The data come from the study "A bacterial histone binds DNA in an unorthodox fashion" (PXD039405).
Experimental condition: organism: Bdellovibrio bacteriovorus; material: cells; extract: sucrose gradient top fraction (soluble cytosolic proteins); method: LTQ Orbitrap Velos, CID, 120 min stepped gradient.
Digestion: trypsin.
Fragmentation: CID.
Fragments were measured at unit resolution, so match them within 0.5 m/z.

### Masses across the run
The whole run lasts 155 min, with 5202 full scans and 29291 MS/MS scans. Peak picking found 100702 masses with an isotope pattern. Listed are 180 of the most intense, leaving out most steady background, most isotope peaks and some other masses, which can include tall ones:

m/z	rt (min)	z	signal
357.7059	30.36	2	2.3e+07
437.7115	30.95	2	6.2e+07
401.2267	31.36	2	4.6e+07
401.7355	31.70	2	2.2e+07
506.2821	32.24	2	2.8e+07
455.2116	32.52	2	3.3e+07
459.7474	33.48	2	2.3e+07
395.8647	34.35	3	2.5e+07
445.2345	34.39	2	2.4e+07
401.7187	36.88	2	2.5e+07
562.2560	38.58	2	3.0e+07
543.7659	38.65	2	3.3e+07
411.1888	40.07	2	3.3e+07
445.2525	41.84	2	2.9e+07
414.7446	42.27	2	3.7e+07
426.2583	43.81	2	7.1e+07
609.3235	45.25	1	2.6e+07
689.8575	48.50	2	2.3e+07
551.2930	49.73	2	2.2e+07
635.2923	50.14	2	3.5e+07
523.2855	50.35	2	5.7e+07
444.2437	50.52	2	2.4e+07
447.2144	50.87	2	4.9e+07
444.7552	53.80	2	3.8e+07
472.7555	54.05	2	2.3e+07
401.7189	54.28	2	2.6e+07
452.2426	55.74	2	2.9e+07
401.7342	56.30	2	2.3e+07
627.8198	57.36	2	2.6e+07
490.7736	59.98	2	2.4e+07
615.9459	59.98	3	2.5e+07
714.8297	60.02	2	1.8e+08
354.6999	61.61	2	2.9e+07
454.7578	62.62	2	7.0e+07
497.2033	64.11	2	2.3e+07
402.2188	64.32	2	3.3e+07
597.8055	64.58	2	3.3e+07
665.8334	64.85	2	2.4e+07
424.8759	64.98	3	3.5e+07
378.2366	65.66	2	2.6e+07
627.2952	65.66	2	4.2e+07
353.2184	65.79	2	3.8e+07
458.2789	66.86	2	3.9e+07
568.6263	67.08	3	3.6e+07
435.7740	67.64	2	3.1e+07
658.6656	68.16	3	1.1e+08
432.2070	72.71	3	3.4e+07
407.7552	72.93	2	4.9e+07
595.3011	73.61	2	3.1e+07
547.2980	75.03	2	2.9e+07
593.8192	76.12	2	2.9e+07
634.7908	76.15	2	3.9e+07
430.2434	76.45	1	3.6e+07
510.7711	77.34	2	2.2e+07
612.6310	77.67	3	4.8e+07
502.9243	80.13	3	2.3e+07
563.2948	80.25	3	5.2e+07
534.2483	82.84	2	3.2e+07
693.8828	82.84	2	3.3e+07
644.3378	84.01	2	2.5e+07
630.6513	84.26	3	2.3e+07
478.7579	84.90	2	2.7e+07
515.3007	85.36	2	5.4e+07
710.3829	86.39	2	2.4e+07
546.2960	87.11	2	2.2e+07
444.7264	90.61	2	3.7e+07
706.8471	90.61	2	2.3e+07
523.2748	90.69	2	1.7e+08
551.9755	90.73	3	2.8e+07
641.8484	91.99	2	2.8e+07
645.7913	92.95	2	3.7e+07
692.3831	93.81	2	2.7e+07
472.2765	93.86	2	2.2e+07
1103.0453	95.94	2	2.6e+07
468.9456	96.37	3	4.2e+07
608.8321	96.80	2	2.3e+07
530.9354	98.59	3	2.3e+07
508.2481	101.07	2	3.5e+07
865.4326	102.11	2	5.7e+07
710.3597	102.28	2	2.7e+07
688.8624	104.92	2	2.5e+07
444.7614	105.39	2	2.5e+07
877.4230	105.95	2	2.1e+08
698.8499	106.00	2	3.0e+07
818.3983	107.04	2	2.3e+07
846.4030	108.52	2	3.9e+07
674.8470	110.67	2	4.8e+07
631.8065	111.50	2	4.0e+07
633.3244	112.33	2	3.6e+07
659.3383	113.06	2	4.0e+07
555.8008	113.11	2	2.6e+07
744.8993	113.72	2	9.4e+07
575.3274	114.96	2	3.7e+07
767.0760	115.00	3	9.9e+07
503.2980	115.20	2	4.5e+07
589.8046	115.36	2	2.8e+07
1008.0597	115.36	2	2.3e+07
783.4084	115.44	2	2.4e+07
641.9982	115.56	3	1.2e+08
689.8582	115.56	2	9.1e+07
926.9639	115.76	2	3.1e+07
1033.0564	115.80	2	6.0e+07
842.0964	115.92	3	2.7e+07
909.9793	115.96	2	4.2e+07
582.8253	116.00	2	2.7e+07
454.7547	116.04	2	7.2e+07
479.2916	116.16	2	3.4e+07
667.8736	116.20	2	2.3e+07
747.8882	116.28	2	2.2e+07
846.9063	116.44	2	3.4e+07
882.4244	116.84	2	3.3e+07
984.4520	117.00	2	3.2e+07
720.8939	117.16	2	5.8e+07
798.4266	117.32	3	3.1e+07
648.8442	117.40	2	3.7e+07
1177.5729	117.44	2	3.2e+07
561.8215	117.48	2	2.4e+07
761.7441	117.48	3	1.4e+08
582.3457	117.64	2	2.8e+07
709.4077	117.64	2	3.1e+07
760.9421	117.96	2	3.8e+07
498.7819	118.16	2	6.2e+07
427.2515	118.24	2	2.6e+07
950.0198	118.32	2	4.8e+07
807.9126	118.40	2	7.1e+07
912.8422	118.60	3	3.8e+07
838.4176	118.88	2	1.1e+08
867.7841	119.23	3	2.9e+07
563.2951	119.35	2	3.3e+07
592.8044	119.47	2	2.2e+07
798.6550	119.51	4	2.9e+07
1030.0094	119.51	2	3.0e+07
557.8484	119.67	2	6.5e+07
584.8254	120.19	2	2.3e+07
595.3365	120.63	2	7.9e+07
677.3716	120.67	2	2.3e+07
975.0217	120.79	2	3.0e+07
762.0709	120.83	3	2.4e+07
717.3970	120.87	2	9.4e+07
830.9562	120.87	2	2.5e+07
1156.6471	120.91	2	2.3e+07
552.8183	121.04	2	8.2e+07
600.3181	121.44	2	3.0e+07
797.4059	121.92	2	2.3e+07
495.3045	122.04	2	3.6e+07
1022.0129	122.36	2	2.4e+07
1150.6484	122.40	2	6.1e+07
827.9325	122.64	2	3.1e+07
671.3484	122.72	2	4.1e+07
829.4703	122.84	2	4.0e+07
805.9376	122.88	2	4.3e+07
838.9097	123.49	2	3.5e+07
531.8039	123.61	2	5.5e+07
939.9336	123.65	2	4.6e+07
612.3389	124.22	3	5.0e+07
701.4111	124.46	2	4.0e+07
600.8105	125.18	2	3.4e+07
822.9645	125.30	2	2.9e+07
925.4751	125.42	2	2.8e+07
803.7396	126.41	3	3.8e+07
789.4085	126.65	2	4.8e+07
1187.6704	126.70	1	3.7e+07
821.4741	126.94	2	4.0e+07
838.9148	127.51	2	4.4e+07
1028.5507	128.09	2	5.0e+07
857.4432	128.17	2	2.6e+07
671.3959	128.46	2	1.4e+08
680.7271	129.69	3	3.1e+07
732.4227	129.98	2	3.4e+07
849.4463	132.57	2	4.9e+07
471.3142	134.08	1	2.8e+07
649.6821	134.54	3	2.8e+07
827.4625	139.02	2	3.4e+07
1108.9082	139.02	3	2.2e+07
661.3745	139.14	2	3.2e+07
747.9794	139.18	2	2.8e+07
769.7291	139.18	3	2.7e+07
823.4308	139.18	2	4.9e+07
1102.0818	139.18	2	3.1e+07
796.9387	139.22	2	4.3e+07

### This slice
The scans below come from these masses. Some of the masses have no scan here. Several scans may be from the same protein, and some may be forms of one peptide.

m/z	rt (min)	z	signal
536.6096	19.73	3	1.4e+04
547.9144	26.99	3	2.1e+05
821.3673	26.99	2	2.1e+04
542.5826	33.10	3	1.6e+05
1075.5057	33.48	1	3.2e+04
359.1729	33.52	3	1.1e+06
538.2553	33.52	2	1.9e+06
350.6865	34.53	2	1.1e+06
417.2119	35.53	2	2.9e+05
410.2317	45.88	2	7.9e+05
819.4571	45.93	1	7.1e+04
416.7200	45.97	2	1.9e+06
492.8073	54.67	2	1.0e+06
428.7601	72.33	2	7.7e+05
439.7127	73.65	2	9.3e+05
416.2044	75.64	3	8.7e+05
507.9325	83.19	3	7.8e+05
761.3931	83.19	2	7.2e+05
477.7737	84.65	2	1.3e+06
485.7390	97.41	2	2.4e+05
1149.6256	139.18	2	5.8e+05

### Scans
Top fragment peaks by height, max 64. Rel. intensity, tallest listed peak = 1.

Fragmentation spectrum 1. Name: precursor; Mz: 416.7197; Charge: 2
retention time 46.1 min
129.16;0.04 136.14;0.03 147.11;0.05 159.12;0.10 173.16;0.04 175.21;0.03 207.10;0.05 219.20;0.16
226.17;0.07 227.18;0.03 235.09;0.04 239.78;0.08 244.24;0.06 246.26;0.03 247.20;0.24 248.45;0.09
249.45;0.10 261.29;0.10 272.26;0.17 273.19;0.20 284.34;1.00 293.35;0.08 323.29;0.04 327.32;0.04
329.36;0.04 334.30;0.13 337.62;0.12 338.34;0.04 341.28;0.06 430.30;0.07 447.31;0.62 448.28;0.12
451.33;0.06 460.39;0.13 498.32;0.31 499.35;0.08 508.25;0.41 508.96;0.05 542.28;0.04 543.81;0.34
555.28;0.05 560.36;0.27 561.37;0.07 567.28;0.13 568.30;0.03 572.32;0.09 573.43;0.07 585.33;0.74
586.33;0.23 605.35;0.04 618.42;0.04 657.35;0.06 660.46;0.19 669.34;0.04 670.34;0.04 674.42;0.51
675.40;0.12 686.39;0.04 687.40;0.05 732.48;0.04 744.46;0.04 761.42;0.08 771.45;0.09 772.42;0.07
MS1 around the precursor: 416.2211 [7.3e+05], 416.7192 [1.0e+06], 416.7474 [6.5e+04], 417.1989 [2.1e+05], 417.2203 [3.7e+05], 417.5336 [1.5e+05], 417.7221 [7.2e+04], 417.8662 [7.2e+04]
Assigned peaks:
147.11	y1+
261.29	y2+
447.31	y3+
560.36	y4+
674.42	y5+
761.42	y6+
273.19	b3+
572.32	b5+
686.39	b6+
129.16	y1-H2O+
244.24	y2-NH3+
430.30	y3-NH3+
657.35	y5-NH3+
744.46	y6-NH3+
555.28	b5-NH3+
669.34	b6-NH3+
448.28	y3+ isotope
561.37	y4+ isotope
675.40	y5+ isotope
Suggested sequence: ASNLWNK (prob. 0.99)
Source protein: Phenylalanine--tRNA ligase beta subunit (pheT, Q6MMJ1)

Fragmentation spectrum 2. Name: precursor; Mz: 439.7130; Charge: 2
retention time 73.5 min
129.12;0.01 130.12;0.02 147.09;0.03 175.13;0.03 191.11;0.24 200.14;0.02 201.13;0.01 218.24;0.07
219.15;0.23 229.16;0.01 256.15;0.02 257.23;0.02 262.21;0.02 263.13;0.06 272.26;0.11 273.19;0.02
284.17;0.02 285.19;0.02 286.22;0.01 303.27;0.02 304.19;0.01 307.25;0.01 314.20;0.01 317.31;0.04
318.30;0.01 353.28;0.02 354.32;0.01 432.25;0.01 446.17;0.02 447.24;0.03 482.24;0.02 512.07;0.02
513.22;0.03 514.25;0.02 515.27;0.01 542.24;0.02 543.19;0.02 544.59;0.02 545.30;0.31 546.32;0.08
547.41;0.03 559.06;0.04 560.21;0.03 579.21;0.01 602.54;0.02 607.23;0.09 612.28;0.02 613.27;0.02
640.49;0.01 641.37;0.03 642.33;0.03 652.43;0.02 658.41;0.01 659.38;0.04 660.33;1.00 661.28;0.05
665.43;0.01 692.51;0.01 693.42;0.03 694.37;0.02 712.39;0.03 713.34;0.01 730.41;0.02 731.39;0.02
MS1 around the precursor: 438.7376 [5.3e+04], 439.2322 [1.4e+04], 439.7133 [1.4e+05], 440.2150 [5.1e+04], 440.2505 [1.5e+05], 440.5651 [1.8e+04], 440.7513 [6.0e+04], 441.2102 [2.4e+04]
Assigned peaks:
175.13	y1+
272.26	y2+
545.30	y4+
660.33	y5+
219.15	b2+
447.24	b4+
607.23	b5+
642.33	y5-H2O+
191.11	a2+
546.32	y4+ isotope
661.28	y5+ isotope
Suggested sequence: AFDLC[Carbamidomethyl]PR (prob. 0.99)
Source protein: Phenylalanine--tRNA ligase beta subunit (pheT, Q6MMJ1)

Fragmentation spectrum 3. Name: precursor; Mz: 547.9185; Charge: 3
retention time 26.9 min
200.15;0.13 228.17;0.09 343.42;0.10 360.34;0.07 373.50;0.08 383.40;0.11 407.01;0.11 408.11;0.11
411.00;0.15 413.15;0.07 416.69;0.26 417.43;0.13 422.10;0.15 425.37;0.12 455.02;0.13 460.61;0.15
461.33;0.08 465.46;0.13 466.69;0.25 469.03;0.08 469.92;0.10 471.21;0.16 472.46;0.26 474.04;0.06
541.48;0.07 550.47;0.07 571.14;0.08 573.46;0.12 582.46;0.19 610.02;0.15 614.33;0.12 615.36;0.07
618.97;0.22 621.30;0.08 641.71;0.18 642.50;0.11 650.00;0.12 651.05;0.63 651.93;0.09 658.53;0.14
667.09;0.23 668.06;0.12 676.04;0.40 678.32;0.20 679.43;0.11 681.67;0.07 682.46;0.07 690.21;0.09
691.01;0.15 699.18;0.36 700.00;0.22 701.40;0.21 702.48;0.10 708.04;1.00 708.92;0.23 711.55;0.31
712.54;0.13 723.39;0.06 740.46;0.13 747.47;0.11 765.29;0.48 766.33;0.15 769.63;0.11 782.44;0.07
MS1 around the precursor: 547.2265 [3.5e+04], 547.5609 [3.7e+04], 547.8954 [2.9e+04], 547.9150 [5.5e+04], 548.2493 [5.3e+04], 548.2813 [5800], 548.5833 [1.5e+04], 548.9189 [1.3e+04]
Assigned peaks:
360.34	y3+
621.30	y5+
678.32	y6+
765.29	y7+
383.40	y7++
582.46	y10++
651.05	y11++
708.04	y12++
228.17	b2+
740.46	b6+
461.33	b4-H2O+
723.39	b6-NH3+
200.15	a2+
641.71	b11++ or y11-H2O++
679.43	y6+ isotope
766.33	y7+ isotope
Suggested sequence: NLNHNFHSGNM[Oxidation]QGR (prob. 0.90)
Source protein: Phenylalanine--tRNA ligase beta subunit (pheT, Q6MMJ1)

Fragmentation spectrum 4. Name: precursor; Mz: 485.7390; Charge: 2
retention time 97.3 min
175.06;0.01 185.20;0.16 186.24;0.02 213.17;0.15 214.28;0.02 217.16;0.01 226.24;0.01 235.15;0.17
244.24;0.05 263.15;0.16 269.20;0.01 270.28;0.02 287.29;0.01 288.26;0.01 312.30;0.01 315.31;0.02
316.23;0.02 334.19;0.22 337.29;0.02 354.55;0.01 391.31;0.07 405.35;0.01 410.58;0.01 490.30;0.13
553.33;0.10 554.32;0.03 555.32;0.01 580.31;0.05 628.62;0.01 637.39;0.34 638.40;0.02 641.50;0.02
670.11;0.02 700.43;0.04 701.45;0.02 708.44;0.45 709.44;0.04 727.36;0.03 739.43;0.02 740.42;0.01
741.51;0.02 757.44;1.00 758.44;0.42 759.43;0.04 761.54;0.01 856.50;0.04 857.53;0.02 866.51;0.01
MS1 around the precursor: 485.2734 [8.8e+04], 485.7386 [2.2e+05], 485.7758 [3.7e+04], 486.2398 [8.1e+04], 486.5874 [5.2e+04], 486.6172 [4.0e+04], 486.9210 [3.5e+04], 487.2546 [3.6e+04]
Assigned peaks:
244.24	y2+
391.31	y3+
490.30	y4+
637.39	y5+
708.44	y6+
263.15	b2+
334.19	b3+
580.31	b5+
727.36	b6+
235.15	a2+
638.40	y5+ isotope
Suggested sequence: DFAFVM[Oxidation]PK (prob. 0.99)
Source protein: Phenylalanine--tRNA ligase beta subunit (pheT, Q6MMJ1)

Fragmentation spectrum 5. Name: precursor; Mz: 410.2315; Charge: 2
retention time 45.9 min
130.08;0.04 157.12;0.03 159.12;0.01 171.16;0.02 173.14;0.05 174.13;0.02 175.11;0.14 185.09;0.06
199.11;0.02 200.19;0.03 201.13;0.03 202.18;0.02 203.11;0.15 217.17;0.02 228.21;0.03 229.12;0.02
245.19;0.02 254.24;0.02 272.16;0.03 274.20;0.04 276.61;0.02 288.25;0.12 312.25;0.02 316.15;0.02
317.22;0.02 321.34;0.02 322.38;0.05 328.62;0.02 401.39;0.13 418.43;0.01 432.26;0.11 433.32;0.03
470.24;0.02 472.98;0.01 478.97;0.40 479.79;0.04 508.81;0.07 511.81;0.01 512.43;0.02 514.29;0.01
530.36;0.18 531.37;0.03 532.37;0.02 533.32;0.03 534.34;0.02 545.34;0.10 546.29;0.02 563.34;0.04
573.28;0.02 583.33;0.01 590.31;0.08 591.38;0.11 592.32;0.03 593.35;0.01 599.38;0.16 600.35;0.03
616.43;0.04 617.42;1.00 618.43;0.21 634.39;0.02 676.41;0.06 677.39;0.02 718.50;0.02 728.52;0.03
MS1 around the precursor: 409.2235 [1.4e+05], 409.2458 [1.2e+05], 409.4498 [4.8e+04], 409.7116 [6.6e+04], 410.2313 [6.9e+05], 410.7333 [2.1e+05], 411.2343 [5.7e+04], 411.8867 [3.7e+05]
Assigned peaks:
288.25	y2+
530.36	y4+
617.42	y5+
203.11	b2+
157.12	y1-H2O+
512.43	y4-H2O+
599.38	y5-H2O+
185.09	b2-H2O+
272.16	b3-H2O+
175.11	y1+ or a2+
531.37	y4+ isotope
618.43	y5+ isotope
Suggested sequence: TTSELLR (prob. 0.99)
Source protein: Phenylalanine--tRNA ligase beta subunit (pheT, Q6MMJ1)

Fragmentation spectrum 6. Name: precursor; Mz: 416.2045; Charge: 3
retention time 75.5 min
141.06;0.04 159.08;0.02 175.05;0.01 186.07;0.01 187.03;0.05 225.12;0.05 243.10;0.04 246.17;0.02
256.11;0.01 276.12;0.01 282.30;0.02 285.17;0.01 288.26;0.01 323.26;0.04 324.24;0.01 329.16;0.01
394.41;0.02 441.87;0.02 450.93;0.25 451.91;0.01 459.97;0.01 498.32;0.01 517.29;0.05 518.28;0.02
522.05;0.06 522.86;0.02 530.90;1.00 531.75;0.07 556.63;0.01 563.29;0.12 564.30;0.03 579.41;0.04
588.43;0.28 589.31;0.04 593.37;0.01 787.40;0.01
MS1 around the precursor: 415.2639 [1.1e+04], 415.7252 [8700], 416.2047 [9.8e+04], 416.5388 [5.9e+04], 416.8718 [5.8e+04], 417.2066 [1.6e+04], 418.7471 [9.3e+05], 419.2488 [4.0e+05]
Assigned peaks:
563.29	y5+
394.41	y7++
450.93	y8++
530.90	y9++
588.43	y10++
187.03	b2+
441.87	y8-H2O++
579.41	y10-H2O++
564.30	y5+ isotope
Suggested sequence: ADC[Carbamidomethyl]LSHFGLAR (prob. 0.99)
Source protein: Phenylalanine--tRNA ligase beta subunit (pheT, Q6MMJ1)

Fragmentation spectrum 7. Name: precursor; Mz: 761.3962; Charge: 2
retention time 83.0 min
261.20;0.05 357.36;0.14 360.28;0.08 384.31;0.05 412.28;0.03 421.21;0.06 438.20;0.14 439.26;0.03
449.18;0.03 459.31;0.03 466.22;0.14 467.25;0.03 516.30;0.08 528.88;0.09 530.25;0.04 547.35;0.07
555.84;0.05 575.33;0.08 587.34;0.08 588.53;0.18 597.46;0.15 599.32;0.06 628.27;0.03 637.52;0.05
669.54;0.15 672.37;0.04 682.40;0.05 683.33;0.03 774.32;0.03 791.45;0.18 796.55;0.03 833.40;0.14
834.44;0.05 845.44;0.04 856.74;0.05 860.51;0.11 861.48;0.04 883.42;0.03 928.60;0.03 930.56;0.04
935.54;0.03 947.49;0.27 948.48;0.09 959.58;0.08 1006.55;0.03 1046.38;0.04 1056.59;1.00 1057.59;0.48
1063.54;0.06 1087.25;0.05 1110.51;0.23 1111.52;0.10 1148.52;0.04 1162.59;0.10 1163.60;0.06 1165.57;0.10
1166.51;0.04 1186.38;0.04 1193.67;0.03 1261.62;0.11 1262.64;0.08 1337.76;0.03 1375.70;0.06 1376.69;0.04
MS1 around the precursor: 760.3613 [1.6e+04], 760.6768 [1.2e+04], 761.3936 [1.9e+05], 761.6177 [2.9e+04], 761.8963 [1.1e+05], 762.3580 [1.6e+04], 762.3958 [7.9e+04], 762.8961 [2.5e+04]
Assigned peaks:
261.20	y3+
360.28	y4+
459.31	y5+
516.30	y6+
587.34	y7+
860.51	y9+
959.58	y10+
1056.59	y11+
528.88	y11++
1193.67	y12+
597.46	y12++
466.22	b4+
935.54	b8+
1006.55	b9+
1063.54	b10+
1162.59	b11+
1261.62	b12+
1375.70	b14+
682.40	y8-H2O+
449.18	b4-NH3+
438.20	a4+
467.25	b4+ isotope
861.48	y9+ isotope
1057.59	y11+ isotope
1163.60	b11+ isotope
1262.64	b12+ isotope
1376.69	b14+ isotope
Suggested sequence: DVNHPVC[Carbamidomethyl]LAGVVGGK (prob. 0.99)
Source protein: Phenylalanine--tRNA ligase beta subunit (pheT, Q6MMJ1)

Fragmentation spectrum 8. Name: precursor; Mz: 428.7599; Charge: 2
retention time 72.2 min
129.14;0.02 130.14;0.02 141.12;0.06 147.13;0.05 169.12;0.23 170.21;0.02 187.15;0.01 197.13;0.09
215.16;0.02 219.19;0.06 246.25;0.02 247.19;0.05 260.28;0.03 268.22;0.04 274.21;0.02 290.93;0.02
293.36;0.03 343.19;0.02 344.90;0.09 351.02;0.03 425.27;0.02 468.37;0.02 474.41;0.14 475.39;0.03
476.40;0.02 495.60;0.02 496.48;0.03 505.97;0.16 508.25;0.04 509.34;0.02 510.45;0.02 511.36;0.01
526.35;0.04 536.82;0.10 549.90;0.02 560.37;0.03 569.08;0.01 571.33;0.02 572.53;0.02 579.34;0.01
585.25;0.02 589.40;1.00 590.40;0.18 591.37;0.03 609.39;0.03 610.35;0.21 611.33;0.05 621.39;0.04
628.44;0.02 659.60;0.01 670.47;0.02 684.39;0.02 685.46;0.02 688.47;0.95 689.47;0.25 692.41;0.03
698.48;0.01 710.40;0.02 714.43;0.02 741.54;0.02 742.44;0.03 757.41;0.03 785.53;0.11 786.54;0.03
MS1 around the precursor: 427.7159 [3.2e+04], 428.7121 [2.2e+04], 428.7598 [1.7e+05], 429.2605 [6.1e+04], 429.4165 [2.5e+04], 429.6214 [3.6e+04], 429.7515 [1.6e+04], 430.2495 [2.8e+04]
Assigned peaks:
147.13	y1+
260.28	y2+
474.41	y4+
589.40	y5+
688.47	y6+
344.90	y6++
785.53	y7+
169.12	b2+
268.22	b3+
129.14	y1-H2O+
343.19	y3-H2O+
571.33	y5-H2O+
692.41	b7-H2O+
141.12	a2+
468.37	a5+
475.39	y4+ isotope
590.40	y5+ isotope
689.47	y6+ isotope
786.54	y7+ isotope
Suggested sequence: APVDITIK (prob. 0.99)
Source protein: Phenylalanine--tRNA ligase beta subunit (pheT, Q6MMJ1)

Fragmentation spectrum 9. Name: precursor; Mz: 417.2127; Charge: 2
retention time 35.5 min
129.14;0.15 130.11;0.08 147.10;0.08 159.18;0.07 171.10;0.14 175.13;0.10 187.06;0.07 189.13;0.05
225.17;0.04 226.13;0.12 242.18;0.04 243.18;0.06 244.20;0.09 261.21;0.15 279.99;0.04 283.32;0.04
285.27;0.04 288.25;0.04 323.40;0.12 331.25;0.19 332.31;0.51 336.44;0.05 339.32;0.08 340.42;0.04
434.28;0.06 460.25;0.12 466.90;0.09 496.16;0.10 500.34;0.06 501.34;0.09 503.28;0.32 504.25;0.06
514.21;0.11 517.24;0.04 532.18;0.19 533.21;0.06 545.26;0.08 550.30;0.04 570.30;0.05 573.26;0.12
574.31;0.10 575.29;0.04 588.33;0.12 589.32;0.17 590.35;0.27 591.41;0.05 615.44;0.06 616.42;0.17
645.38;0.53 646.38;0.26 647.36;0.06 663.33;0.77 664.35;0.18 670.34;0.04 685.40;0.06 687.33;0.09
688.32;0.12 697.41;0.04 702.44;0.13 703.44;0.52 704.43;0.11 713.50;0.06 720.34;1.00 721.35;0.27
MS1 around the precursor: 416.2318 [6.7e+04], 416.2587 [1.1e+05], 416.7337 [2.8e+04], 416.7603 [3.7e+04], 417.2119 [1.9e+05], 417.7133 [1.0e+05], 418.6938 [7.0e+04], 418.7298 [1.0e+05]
Assigned peaks:
147.10	y1+
261.21	y2+
503.28	y4+
663.33	y5+
332.31	y5++
720.34	y6+
171.10	b2+
331.25	b3+
460.25	b4+
573.26	b5+
687.33	b6+
129.14	y1-H2O+
670.34	b6-NH3+
545.26	a5+
504.25	y4+ isotope
664.35	y5+ isotope
721.35	y6+ isotope
Suggested sequence: LGC[Carbamidomethyl]EINK (prob. 0.99)
Source protein: Phenylalanine--tRNA ligase beta subunit (pheT, Q6MMJ1)

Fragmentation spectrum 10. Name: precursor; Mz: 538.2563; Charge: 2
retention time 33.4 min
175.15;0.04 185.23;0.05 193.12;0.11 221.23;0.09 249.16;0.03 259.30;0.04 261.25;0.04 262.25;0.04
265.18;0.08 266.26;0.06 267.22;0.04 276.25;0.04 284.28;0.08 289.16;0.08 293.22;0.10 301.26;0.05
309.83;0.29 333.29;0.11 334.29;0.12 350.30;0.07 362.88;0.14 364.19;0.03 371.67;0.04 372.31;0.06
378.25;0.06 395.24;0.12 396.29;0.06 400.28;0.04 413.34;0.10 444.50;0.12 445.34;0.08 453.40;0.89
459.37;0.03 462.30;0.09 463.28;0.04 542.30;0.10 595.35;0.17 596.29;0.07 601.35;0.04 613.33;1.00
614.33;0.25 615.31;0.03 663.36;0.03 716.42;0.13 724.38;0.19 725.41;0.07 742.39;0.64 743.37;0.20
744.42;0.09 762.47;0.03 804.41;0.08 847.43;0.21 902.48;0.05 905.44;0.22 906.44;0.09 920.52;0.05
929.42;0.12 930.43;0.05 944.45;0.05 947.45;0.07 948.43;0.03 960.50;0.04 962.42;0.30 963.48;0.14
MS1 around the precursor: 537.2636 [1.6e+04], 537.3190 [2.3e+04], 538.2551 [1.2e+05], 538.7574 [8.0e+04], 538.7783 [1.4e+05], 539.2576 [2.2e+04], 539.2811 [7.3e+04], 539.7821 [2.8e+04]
Assigned peaks:
284.28	y2+
413.34	y3+
542.30	y4+
613.33	y5+
742.39	y6+
371.67	y6++
905.44	y7+
453.40	y7++
962.42	y8+
334.29	b3+
463.28	b4+
663.36	b6+
929.42	b8+
395.24	y3-H2O+
595.35	y5-H2O+
724.38	y6-H2O+
362.88	y6-H2O++
944.45	y8-H2O+
614.33	y5+ isotope
743.37	y6+ isotope
906.44	y7+ isotope
930.43	b8+ isotope
963.48	y8+ isotope
Suggested sequence: LGYEAEEHK (prob. 0.99)
Source protein: Phenylalanine--tRNA ligase beta subunit (pheT, Q6MMJ1)

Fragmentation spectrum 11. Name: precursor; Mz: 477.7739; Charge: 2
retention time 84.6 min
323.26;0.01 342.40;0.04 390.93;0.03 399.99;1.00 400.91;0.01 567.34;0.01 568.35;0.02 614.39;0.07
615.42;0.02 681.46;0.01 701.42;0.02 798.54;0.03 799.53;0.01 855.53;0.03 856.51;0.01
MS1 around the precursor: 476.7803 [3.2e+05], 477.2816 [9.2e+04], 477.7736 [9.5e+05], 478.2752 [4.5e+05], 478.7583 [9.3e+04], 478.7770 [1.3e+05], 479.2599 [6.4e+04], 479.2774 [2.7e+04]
Assigned peaks:
614.39	y5+
798.54	y7+
399.99	y7++
855.53	y8+
342.40	y6-H2O++
390.93	y7-H2O++
615.42	y5+ isotope
799.53	y7+ isotope
856.51	y8+ isotope
Suggested sequence: VGPSPAWLK (prob. 0.99)
Source protein: Phenylalanine--tRNA ligase beta subunit (pheT, Q6MMJ1)

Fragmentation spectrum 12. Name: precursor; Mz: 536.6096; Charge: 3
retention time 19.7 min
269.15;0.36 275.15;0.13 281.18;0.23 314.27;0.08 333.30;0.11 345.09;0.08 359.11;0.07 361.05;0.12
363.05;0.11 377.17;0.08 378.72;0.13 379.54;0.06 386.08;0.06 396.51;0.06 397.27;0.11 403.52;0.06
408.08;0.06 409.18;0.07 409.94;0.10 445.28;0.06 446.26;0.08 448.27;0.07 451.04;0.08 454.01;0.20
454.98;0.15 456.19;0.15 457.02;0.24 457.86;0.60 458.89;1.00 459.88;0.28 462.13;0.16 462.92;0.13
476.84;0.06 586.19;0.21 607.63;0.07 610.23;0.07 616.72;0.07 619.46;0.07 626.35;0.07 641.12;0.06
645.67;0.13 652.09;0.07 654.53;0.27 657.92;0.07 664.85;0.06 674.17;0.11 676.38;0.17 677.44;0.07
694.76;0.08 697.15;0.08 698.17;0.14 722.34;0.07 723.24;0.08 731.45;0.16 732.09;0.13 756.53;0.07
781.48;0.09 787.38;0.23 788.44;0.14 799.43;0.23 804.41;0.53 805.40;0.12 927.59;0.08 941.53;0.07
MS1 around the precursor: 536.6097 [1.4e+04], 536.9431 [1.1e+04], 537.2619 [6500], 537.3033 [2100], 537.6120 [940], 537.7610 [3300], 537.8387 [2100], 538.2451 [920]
Assigned peaks: -
Suggested sequence: no peptide assigned

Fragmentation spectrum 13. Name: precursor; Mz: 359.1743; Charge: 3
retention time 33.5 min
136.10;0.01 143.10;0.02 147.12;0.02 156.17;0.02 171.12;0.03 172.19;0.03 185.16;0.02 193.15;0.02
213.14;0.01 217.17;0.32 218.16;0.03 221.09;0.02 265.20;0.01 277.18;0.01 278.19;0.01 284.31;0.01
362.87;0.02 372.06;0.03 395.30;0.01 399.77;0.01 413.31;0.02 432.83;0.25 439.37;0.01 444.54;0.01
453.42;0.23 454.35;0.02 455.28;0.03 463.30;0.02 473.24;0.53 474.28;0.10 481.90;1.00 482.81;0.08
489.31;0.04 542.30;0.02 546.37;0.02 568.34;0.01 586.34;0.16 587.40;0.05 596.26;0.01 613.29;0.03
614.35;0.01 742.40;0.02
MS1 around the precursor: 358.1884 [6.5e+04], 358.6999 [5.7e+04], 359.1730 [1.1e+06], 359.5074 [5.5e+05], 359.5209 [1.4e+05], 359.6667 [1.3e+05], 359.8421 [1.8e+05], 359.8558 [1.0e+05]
Same neutral mass as scan 10, at another charge and at about the same time. The peaks in common include that scan's y3+, y5+ and y7++.
Assigned peaks:
413.31	y3+
613.29	y5+
453.42	y7++
481.90	y8++
171.12	b2+
614.35	y5+ isotope
Suggested sequence: LGYEAEEHK (prob. 0.99)
Source protein: Phenylalanine--tRNA ligase beta subunit (pheT, Q6MMJ1)

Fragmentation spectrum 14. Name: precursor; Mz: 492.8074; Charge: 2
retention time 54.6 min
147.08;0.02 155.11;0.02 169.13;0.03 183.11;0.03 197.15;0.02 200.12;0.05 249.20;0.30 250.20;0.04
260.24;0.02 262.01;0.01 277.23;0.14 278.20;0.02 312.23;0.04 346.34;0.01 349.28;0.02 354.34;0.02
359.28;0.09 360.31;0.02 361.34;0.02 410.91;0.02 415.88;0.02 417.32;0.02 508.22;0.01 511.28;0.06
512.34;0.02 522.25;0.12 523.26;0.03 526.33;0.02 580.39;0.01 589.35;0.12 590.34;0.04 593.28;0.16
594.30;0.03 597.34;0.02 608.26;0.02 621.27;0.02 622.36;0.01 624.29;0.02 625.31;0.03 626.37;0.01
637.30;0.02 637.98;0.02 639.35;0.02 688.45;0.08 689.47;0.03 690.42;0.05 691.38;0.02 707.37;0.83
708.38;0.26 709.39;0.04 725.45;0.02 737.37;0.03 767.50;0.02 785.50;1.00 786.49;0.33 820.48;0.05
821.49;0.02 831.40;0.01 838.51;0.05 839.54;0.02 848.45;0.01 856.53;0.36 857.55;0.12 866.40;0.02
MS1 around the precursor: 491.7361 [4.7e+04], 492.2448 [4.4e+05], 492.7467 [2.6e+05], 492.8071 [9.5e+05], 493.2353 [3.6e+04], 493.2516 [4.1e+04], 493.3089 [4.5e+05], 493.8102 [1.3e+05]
Relative to scan 8, this peptide measures about 128.09 Da heavier. Shared peaks include that scan's y2+, y5+, y6+ and y7+.
Assigned peaks:
260.24	y2+
361.34	y3+
589.35	y5+
688.45	y6+
785.50	y7+
856.53	y8+
200.12	b2+
511.28	b5+
725.45	b7+
183.11	b2-NH3+
707.37	b7-H2O+
820.48	b8-H2O+
512.34	b5+ isotope
590.34	y5+ isotope
689.47	y6+ isotope
786.49	y7+ isotope
857.55	y8+ isotope
Suggested sequence: KAPVDITIK (prob. 0.99)
Source protein: Phenylalanine--tRNA ligase beta subunit (pheT, Q6MMJ1)

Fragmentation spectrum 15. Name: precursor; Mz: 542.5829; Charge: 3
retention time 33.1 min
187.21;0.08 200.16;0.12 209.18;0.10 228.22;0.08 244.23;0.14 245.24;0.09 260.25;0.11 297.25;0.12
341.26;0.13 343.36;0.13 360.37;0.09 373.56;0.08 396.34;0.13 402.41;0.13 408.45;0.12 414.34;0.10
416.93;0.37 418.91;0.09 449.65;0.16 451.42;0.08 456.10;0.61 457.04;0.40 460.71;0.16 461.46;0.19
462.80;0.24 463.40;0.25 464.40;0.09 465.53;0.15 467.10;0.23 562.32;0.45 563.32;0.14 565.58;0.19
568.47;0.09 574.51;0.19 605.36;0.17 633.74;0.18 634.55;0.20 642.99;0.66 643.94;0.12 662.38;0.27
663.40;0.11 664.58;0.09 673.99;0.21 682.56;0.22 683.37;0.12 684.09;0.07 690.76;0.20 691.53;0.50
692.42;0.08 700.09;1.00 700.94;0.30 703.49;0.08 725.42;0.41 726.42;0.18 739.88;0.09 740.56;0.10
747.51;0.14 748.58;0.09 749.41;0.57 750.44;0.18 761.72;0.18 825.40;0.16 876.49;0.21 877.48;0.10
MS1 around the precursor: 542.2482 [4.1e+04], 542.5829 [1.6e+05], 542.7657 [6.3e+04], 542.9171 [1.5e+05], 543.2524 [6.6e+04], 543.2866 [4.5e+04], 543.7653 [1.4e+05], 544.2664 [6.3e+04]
Compared with scan 3, this peptide measures about 16.01 Da lighter. Recurring here: scan 3's b2+ and y3+. Moved by the same mass, divided by the ion's charge: that scan's y5+ to 605.36, y6+ to 662.38, y7+ to 749.41, y10++ to 574.51, y11++ to 642.99.
Assigned peaks:
360.37	y3+
605.36	y5+
662.38	y6+
749.41	y7+
574.51	y10++
642.99	y11++
700.09	y12++
228.22	b2+
297.25	b5++
568.47	b10++
200.16	a2+
451.42	a4+
633.74	b11++ or y11-H2O++
663.40	y6+ isotope
750.44	y7+ isotope
Suggested sequence: NLNHNFHSGNMQGR (prob. 0.99)
Source protein: Phenylalanine--tRNA ligase beta subunit (pheT, Q6MMJ1)

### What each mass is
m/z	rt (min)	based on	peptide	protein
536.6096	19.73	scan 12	unknown	-
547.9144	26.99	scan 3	NLNHNFHSGNM[Oxidation]QGR	pheT
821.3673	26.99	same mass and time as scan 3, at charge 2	NLNHNFHSGNM[Oxidation]QGR	pheT
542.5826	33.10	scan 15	NLNHNFHSGNMQGR	pheT
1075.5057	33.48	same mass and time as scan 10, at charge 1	LGYEAEEHK	pheT
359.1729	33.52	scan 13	LGYEAEEHK	pheT
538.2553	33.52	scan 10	LGYEAEEHK	pheT
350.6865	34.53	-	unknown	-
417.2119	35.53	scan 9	LGC[Carbamidomethyl]EINK	pheT
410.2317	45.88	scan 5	TTSELLR	pheT
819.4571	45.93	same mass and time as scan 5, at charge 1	TTSELLR	pheT
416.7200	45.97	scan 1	ASNLWNK	pheT
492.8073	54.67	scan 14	KAPVDITIK	pheT
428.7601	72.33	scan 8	APVDITIK	pheT
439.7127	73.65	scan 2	AFDLC[Carbamidomethyl]PR	pheT
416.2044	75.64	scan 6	ADC[Carbamidomethyl]LSHFGLAR	pheT
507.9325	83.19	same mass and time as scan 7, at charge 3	DVNHPVC[Carbamidomethyl]LAGVVGGK	pheT
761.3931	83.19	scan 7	DVNHPVC[Carbamidomethyl]LAGVVGGK	pheT
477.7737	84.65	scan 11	VGPSPAWLK	pheT
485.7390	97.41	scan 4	DFAFVM[Oxidation]PK	pheT
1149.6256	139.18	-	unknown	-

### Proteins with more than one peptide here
- Scans 1, 2, 3, 4, 5, 6, 7, 8, 9, 10, 11, 13, 14 and 15: 12 peptides of Phenylalanine--tRNA ligase beta subunit (pheT, Q6MMJ1). These scans cover residues 170-180, 214-220, 231-239, 311-325, 407-415, 421-429, 437-443, 501-507, 571-584, 614-620 and 728-735 of its 813 residues.